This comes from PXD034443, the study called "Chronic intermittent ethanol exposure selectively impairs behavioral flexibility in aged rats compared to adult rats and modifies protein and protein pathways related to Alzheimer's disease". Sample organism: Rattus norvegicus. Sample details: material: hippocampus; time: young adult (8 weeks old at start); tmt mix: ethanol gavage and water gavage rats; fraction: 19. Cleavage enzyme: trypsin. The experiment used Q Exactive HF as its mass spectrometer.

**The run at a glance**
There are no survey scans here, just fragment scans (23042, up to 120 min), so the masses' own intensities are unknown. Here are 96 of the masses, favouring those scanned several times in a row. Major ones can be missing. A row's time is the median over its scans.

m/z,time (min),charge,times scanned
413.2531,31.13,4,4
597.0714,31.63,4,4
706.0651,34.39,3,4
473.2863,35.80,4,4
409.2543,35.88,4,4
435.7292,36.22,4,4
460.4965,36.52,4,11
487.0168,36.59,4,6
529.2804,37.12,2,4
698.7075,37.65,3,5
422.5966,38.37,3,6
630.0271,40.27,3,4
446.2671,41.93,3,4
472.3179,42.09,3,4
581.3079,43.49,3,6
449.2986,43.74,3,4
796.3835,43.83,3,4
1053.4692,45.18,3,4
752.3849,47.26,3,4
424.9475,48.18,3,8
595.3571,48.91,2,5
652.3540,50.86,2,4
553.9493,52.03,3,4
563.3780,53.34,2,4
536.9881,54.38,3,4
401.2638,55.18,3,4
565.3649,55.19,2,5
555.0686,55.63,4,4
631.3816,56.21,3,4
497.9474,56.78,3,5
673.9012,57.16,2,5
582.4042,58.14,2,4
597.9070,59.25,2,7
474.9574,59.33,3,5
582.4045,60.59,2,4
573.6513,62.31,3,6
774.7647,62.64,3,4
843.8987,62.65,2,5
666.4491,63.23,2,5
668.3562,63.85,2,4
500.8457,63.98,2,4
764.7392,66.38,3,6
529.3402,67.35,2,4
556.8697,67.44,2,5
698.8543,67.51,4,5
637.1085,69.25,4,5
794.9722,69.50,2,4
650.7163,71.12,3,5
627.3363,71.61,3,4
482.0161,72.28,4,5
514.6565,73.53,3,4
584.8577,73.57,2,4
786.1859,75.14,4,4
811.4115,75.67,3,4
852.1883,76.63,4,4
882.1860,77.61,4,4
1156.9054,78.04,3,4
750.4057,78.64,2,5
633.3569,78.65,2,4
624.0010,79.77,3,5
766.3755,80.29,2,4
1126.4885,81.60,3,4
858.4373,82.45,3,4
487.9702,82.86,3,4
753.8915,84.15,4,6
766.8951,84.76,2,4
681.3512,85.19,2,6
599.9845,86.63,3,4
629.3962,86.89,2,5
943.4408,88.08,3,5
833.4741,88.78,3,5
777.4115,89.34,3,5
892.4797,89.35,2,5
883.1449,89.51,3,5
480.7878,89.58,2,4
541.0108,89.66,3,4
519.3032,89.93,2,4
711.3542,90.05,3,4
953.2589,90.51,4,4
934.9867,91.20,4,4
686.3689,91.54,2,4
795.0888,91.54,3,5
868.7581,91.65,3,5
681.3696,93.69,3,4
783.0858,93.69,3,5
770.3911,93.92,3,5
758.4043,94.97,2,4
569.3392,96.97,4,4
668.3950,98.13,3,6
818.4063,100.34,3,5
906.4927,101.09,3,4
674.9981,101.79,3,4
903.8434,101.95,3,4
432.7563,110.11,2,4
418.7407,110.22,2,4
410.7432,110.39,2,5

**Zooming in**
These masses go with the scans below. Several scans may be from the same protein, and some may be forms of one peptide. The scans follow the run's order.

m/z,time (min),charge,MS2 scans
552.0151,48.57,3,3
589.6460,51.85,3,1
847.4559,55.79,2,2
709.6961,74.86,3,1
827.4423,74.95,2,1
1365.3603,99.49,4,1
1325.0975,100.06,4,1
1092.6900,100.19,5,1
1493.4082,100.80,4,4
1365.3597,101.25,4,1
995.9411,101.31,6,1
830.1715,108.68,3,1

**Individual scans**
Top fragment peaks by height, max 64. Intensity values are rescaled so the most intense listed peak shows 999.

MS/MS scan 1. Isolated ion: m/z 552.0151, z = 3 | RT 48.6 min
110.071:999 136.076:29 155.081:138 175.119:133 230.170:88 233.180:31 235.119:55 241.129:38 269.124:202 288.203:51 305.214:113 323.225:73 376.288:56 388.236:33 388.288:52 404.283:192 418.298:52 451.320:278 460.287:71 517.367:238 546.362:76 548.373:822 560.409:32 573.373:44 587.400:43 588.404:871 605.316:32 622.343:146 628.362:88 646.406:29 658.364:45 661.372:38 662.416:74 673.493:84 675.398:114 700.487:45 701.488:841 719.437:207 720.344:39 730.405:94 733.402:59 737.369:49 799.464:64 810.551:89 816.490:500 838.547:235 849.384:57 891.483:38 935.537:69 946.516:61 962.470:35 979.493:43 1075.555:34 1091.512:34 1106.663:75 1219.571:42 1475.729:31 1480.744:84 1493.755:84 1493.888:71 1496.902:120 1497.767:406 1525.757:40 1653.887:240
Assignments:
imm. H 110.071
b(3) 588.404
b(4) 701.488
y(2) 548.373
y(5) 816.490
y(1) 451.320
b(2) 517.367
b(5) 838.547
y(4) 719.437
internal PGN 269.124
b(1) 404.283
internal PG 155.081
tag ion 305.214
a(5) 810.551
a(4) 673.493
b(8) 1106.663
y(3) 662.416
y(5)-NH3 799.464
a(1) 376.288
internal HP 235.119
a(3) 560.409
Hits:
- [TMTpro]-VLAIHPGNPK[TMTpro] [0.99]

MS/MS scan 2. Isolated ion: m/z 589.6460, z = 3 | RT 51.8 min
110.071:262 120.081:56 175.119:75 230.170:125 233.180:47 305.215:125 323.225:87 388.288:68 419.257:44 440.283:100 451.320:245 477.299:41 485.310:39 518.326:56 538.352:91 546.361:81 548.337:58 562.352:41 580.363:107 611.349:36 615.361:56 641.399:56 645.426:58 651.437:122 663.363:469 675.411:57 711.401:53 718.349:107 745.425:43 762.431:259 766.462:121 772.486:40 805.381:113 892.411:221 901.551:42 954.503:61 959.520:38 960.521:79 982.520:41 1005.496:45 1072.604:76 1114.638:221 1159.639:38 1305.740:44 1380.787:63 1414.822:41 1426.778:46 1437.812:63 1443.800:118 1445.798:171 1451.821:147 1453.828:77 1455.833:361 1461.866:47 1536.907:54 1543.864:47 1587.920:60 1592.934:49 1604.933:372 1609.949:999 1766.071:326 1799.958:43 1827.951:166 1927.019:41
Assignments:
b(4) 663.363
b(5) 762.431
y(9) 892.411
tag ion 305.215
y(8) 805.381
y(7) 718.349
y(1) 175.119
b(3) 548.337
y(10) 1005.496
b(2) 477.299
Hits:
- [TMTpro]-TAADVLSSGANSVDR [0.99]

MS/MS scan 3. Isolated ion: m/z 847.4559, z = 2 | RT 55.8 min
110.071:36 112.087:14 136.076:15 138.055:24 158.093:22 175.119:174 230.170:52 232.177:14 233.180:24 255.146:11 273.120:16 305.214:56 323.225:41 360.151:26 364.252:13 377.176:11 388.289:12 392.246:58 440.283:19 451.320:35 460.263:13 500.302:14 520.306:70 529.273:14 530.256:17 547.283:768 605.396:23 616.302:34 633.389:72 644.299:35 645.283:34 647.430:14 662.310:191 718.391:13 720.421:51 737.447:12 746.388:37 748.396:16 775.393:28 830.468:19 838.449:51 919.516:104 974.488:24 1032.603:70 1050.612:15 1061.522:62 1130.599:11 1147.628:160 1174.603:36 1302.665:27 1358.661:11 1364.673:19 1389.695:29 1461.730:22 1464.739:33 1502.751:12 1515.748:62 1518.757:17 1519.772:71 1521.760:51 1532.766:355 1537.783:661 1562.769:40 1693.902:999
Assignments:
precursor 1693.902
y(5) 547.283
y(6) 662.310
y(1) 175.119
b(8) 1147.628
b(6) 919.516
b(3) 633.389
b(2) 520.306
b(7) 1032.603
y(10) 1061.522
b(1) 392.246
tag ion 305.214
precursor-H2O++ 838.449
b(4) 720.421
y(11) 1174.603
y(6)-H2O 644.299
y(6)-NH3 645.283
y(7) 775.393
y(12) 1302.665
y(3)-NH3 360.151
y(9) 974.488
a(3) 605.396
y(1)-NH3 158.093
b(5)-H2O 830.468
y(5)-NH3 530.256
y(2)-NH3 273.120
y(5)-H2O 529.273
imm. R-NH3 112.087
a(1) 364.252
b(8)-NH3 1130.599
y(3) 377.176
Hits:
- [TMTpro]-SQLSQALN[Deamidated]GLSDR [0.99]

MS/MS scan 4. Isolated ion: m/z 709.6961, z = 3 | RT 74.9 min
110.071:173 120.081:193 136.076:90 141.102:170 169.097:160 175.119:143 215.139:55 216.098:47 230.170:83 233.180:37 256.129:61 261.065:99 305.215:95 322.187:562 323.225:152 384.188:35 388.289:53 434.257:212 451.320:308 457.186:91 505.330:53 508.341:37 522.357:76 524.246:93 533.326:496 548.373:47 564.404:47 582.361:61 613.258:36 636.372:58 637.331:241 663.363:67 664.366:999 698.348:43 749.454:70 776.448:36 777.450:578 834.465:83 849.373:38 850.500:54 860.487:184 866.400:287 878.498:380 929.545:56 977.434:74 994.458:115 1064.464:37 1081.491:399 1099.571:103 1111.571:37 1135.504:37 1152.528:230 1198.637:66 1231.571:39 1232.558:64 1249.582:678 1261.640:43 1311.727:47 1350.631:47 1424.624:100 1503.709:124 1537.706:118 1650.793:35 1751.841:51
Assignments:
b(3) 664.366
y(11) 1249.582
b(4) 777.450
y(2) 322.187
b(2) 533.326
y(9) 1081.491
b(5) 878.498
y(7) 866.400
y(5) 637.331
y(10) 1152.528
b(1) 434.257
imm. F 120.081
b(5)-H2O 860.487
internal PA-CO 141.102
internal PA 169.097
y(1) 175.119
y(8) 994.458
tag ion 305.215
y(4) 524.246
y(8)-NH3 977.434
a(4) 749.454
y(11)-NH3 1232.558
internal PAS 256.129
a(3) 636.372
internal LT 215.139
a(5) 850.500
a(2) 505.330
internal SQ 216.098
y(12) 1350.631
y(11)-H2O 1231.571
y(7)-NH3 849.373
y(10)-NH3 1135.504
y(9)-NH3 1064.464
internal PASQND 613.258
internal PASQ 384.188
Hits:
- [TMTpro]-EVMLTPASQNDLSDFR [0.99]

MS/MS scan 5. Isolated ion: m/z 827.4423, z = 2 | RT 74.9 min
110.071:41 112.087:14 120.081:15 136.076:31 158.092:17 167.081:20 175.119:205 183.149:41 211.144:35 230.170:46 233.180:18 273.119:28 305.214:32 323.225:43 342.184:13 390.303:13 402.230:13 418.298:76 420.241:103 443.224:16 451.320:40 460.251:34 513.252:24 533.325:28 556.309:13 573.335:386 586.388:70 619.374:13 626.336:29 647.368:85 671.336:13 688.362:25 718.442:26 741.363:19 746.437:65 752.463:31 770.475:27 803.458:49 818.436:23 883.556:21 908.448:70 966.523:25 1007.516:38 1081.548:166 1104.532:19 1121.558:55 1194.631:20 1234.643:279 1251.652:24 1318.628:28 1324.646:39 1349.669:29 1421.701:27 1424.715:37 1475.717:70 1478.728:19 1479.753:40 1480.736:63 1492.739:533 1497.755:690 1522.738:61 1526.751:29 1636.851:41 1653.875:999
Assignments:
precursor 1653.875
y(5) 573.335
y(11) 1234.643
y(1) 175.119
b(7) 1081.548
b(1) 420.241
b(3) 647.368
y(8) 908.448
b(4) 746.437
y(10) 1121.558
b(5) 803.458
b(11) 1479.753
y(9) 1007.516
y(4) 460.251
tag ion 305.214
imm. Y 136.076
y(2)-NH3 273.119
b(2) 533.325
a(4) 718.442
y(6) 688.362
b(6) 966.523
b(9) 1251.652
precursor-H2O++ 818.436
b(8) 1194.631
y(10)-NH3 1104.532
y(1)-NH3 158.092
y(4)-NH3 443.224
imm. R-NH3 112.087
y(6)-NH3 671.336
a(3) 619.374
y(5)-NH3 556.309
Hits:
- [TMTpro]-DLNVGYDIGLDR [0.99]

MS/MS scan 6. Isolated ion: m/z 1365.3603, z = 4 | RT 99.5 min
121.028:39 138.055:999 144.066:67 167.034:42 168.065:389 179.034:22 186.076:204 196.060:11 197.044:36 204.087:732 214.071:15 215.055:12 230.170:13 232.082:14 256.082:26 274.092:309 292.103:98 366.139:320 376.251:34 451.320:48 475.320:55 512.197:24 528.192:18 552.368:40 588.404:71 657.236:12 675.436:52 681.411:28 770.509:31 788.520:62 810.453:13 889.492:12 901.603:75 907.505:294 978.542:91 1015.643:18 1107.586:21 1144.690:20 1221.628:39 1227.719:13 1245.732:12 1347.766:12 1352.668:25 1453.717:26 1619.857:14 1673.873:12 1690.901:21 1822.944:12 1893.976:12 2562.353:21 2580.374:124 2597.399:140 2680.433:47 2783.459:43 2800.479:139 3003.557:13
Assignments:
HexNAc fragment 138.055
HexNAc 204.087
HexNAc-2H2O 168.065
HexHexNAc 366.139
NeuAc-H2O 274.092
y(5) 907.505
HexNAc-H2O 186.076
Y0 2597.399
Y1 2800.479
NeuAc 292.103
y(6) 978.542
b(6) 901.603
b(3) 588.404
HexNAc fragment 144.066
b(5) 788.520
b(2) 475.320
b(4) 675.436
y(1) 451.320
y(2) 552.368
y(8) 1221.628
b(1) 376.251
b(5)-H2O 770.509
y(3) 681.411
y(10) 1453.717
y(9) 1352.668
y(7) 1107.586
b(13) 1690.901
b(8) 1144.690
Hex2HexNAc 528.192
b(7) 1015.643
b(12) 1619.857
y(4) 810.453
Y2 3003.557
b(9)-H2O 1227.719
HexHexNAcNeuAc 657.236
b(9) 1245.732
b(13)-NH3 1673.873
y(5)-H2O 889.492
Hits:
- [TMTpro]-AVISLLNETMNEAPEETK[TMTpro], glycosylated (about 2861 Da of glycan, composition uncertain) [0.90]

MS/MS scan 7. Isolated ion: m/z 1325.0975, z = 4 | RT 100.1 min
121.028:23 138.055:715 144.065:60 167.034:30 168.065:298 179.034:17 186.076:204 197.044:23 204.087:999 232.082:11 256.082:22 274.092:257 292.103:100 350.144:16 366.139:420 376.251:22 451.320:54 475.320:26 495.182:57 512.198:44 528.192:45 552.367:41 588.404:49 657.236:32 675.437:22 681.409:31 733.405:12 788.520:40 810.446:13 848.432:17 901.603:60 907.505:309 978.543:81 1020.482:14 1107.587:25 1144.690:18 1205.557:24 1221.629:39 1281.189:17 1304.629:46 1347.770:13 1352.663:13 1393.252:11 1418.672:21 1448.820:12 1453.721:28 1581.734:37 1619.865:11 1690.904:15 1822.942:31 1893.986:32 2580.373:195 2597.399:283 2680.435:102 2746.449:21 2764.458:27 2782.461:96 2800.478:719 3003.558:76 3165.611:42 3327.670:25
Assignments:
HexNAc 204.087
Y1 2800.478
HexNAc fragment 138.055
HexHexNAc 366.139
y(5) 907.505
HexNAc-2H2O 168.065
Y0 2597.399
NeuAc-H2O 274.092
HexNAc-H2O 186.076
NeuAc 292.103
y(6) 978.543
Y2 3003.558
b(6) 901.603
HexNAc fragment 144.065
y(1) 451.320
b(3) 588.404
Hex2HexNAc 528.192
HexHexNAcFuc 512.198
Y3 3165.611
y(2) 552.367
b(5) 788.520
y(8) 1221.629
HexHexNAcNeuAc 657.236
y(3) 681.409
y(10) 1453.721
b(2) 475.320
y(7) 1107.587
Y4 3327.670
b(4) 675.437
b(1) 376.251
b(8) 1144.690
b(13) 1690.904
y(9) 1352.663
y(4) 810.446
b(12) 1619.865
Hits:
- [TMTpro]-AVISLLNETMNEAPEETK[TMTpro] plus an N-glycan near 2700 Da; its composition is open [0.90]

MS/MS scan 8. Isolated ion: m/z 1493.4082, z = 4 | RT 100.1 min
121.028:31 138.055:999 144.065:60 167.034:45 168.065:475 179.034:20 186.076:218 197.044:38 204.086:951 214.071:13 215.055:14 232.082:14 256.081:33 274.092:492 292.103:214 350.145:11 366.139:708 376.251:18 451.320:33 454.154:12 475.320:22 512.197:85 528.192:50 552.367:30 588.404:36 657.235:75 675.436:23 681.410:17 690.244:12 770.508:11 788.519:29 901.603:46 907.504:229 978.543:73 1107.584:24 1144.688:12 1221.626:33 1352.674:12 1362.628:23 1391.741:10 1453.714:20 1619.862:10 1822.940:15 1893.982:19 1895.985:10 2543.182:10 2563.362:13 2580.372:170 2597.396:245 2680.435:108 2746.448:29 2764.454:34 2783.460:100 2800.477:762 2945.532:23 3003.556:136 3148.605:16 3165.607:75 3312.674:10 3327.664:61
Assignments:
HexNAc fragment 138.055
HexNAc 204.086
Y1 2800.477
HexHexNAc 366.139
NeuAc-H2O 274.092
HexNAc-2H2O 168.065
Y0 2597.396
y(5) 907.504
HexNAc-H2O 186.076
NeuAc 292.103
Y2 3003.556
HexHexNAcFuc 512.197
HexHexNAcNeuAc 657.235
Y3 3165.607
y(6) 978.543
Y4 3327.664
HexNAc fragment 144.065
Hex2HexNAc 528.192
b(6) 901.603
b(3) 588.404
y(8) 1221.626
y(1) 451.320
y(2) 552.367
b(5) 788.519
y(7) 1107.584
b(4) 675.436
b(2) 475.320
y(10) 1453.714
b(1) 376.251
y(3) 681.410
b(8) 1144.688
y(9) 1352.674
b(5)-H2O 770.508
b(12) 1619.862
Hits:
- [TMTpro]-AVISLLN[Glycan:HexNAc6Hex7Fuc1NeuAc3]ETMNEAPEETK[TMTpro] via the M+1 peak [0.90]

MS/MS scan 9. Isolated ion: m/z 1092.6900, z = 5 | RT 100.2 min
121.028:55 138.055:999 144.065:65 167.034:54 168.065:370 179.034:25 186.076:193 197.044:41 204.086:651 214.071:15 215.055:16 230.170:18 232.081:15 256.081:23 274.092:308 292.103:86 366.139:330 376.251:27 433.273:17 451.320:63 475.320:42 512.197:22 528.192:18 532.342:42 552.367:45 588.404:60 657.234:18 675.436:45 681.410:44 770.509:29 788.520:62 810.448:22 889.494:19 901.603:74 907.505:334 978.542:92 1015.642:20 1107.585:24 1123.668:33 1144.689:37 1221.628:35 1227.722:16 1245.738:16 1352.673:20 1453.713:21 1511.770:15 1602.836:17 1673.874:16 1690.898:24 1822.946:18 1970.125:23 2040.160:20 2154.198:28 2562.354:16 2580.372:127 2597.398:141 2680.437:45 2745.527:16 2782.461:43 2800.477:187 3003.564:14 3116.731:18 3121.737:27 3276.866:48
Assignments:
HexNAc fragment 138.055
HexNAc 204.086
HexNAc-2H2O 168.065
y(5) 907.505
HexHexNAc 366.139
NeuAc-H2O 274.092
HexNAc-H2O 186.076
Y1 2800.477
Y0 2597.398
y(6) 978.542
NeuAc 292.103
b(6) 901.603
HexNAc fragment 144.065
y(1) 451.320
b(5) 788.520
b(3) 588.404
b(4) 675.436
y(2) 552.367
y(3) 681.410
b(2) 475.320
b(8) 1144.689
y(8) 1221.628
b(5)-H2O 770.509
b(1) 376.251
b(13) 1690.898
y(7) 1107.585
HexHexNAcFuc 512.197
y(4) 810.448
y(10) 1453.713
y(9) 1352.673
b(7) 1015.642
y(5)-H2O 889.494
Hex2HexNAc 528.192
HexHexNAcNeuAc 657.234
b(12)-NH3 1602.836
b(9) 1245.738
b(9)-H2O 1227.722
b(13)-NH3 1673.874
Y2 3003.564
Hits:
- [TMTpro]-AVISLLNETMNEAPEETK[TMTpro], glycosylated (about 2862 Da of glycan, composition uncertain) [0.90]

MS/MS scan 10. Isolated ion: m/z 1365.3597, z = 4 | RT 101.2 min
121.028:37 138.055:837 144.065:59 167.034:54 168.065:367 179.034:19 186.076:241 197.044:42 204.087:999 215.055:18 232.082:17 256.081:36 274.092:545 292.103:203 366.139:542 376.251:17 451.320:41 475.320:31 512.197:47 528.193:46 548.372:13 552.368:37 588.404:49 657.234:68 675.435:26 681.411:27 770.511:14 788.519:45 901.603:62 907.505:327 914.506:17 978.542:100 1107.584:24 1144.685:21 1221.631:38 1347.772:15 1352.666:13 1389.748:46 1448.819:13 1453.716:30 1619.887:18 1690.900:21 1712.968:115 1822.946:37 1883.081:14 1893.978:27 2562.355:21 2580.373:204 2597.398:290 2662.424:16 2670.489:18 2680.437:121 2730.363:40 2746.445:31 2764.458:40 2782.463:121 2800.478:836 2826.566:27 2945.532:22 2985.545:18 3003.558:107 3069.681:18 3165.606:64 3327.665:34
Assignments:
HexNAc 204.087
HexNAc fragment 138.055
Y1 2800.478
NeuAc-H2O 274.092
HexHexNAc 366.139
HexNAc-2H2O 168.065
y(5) 907.505
Y0 2597.398
HexNAc-H2O 186.076
NeuAc 292.103
Y2 3003.558
y(6) 978.542
HexHexNAcNeuAc 657.234
Y3 3165.606
b(6) 901.603
HexNAc fragment 144.065
b(3) 588.404
Hex2HexNAc 528.193
b(5) 788.519
y(1) 451.320
y(8) 1221.631
y(2) 552.368
Y4 3327.665
b(2) 475.320
y(10) 1453.716
y(3) 681.411
b(4) 675.435
y(7) 1107.584
b(13) 1690.900
b(8) 1144.685
b(1) 376.251
b(5)-H2O 770.511
y(9) 1352.666
Hits:
- [TMTpro]-AVISLLNETMNEAPEETK[TMTpro], glycosylated (about 2861 Da of glycan, composition uncertain) [0.90]

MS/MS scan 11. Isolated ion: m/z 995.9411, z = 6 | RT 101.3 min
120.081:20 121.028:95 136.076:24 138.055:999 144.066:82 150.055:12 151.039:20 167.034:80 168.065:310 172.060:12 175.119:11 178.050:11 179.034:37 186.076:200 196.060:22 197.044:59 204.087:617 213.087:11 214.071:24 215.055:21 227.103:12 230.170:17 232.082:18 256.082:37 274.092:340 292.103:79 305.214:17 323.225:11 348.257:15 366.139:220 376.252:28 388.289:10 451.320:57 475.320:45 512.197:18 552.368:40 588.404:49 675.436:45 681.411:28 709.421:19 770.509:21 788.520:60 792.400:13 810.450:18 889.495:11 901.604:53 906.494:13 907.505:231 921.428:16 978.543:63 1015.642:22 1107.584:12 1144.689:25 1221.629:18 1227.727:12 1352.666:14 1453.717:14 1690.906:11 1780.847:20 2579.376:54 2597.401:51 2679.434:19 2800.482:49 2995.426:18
Assignments:
HexNAc fragment 138.055
HexNAc 204.087
NeuAc-H2O 274.092
HexNAc-2H2O 168.065
y(5) 907.505
HexHexNAc 366.139
HexNAc-H2O 186.076
HexNAc fragment 144.066
NeuAc 292.103
y(6) 978.543
b(5) 788.520
y(1) 451.320
b(6) 901.604
Y0 2597.401
b(3) 588.404
Y1 2800.482
b(4) 675.436
b(2) 475.320
y(2) 552.368
y(3) 681.411
b(1) 376.252
b(8) 1144.689
b(7) 1015.642
b(5)-H2O 770.509
HexHexNAcFuc 512.197
y(8) 1221.629
y(4) 810.450
tag ion 305.214
a(1) 348.257
y(10) 1453.717
y(9) 1352.666
y(7) 1107.584
internal PE 227.103
b(9)-H2O 1227.727
b(13) 1690.906
y(5)-H2O 889.495
Hits:
- [TMTpro]-AVISLLN[Glycan:HexNAc6Hex7Fuc1NeuAc3]ETMNEAPEETK[TMTpro] via the M+1 peak [0.90]

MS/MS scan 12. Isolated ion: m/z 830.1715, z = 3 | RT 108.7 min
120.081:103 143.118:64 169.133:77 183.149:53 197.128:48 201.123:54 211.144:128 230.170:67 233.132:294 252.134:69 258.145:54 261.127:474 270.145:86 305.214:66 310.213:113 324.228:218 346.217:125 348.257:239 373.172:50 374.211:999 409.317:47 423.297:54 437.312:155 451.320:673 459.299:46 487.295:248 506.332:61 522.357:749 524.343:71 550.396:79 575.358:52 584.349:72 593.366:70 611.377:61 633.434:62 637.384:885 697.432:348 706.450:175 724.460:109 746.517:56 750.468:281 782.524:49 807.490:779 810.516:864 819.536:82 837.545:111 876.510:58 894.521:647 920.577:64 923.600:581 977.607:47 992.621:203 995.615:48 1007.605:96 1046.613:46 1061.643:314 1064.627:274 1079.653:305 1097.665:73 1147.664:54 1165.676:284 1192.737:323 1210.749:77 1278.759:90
Assignments:
b(3) 374.211
y(3) 637.384
b(7) 810.516
y(5) 807.490
y(2) 522.357
y(1) 451.320
y(6) 894.521
b(8) 923.600
b(2) 261.127
b(6) 697.432
b(11)-H2O 1192.737
b(10)-H2O 1079.653
a(2) 233.132
y(9) 1165.676
y(4) 750.468
y(8) 1064.627
b(4) 487.295
internal ILP 324.228
b(9)-H2O 992.621
internal LILP 437.312
internal LP 211.144
a(3) 346.217
b(3)-CH4SO 310.213
y(7) 1007.605
y(10) 1278.759
b(11) 1210.749
b(10) 1097.665
b(5) 584.349
internal PLIIS 524.343
tag ion 305.214
b(6)-CH4SO 633.434
internal PLIISS 611.377
y(6)-H2O 876.510
b(7)-CH4SO 746.517
b(4)-CH4SO 423.297
y(9)-H2O 1147.664
internal GLS 258.145
internal IS 201.123
internal LP-CO 183.149
internal SGLD 373.172
a(7) 782.524
b(2)-CH4SO 197.128
a(4) 459.299
y(8)-H2O 1046.613
Hits:
- M[Oxidation]LILPLIISSLITGLSGLDAK[TMTpro] [0.99]

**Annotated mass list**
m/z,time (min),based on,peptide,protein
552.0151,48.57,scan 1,[TMTpro]-VLAIHPGNPK[TMTpro],Slc1a2
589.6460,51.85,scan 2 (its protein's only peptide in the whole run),[TMTpro]-TAADVLSSGANSVDR,Otud4 (rests on one peptide)
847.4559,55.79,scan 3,[TMTpro]-SQLSQALN[Deamidated]GLSDR,Trim9
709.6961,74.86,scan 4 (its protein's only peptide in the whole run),[TMTpro]-EVMLTPASQNDLSDFR,Tprn (rests on one peptide)
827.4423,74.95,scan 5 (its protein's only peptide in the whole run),[TMTpro]-DLNVGYDIGLDR,Kcnj4 (rests on one peptide)
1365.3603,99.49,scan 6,[TMTpro]-AVISLLNETMNEAPEETK[TMTpro] carrying about 2861 Da of N-glycan of unsettled composition,Slc1a2
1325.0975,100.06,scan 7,[TMTpro]-AVISLLNETMNEAPEETK[TMTpro] plus an N-glycan near 2700 Da; its composition is open,Slc1a2
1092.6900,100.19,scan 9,"[TMTpro]-AVISLLNETMNEAPEETK[TMTpro] with an N-glycan of about 2862 Da, composition not settled",Slc1a2
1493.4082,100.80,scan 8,[TMTpro]-AVISLLN[Glycan:HexNAc6Hex7Fuc1NeuAc3]ETMNEAPEETK[TMTpro] via the M+1 peak,Slc1a2
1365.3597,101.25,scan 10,"[TMTpro]-AVISLLNETMNEAPEETK[TMTpro], glycosylated (about 2861 Da of glycan, composition uncertain)",Slc1a2
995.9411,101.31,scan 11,[TMTpro]-AVISLLN[Glycan:HexNAc6Hex7Fuc1NeuAc3]ETMNEAPEETK[TMTpro] via the M+1 peak,Slc1a2
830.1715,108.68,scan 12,M[Oxidation]LILPLIISSLITGLSGLDAK[TMTpro],Slc1a2

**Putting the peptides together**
- Scans 1, 6, 7, 8, 9, 10, 11 and 12: 3 peptides of Excitatory amino acid transporter 2 (Slc1a2, P31596). These scans cover residues 91-111, 139-148 and 209-226 of its 573 residues.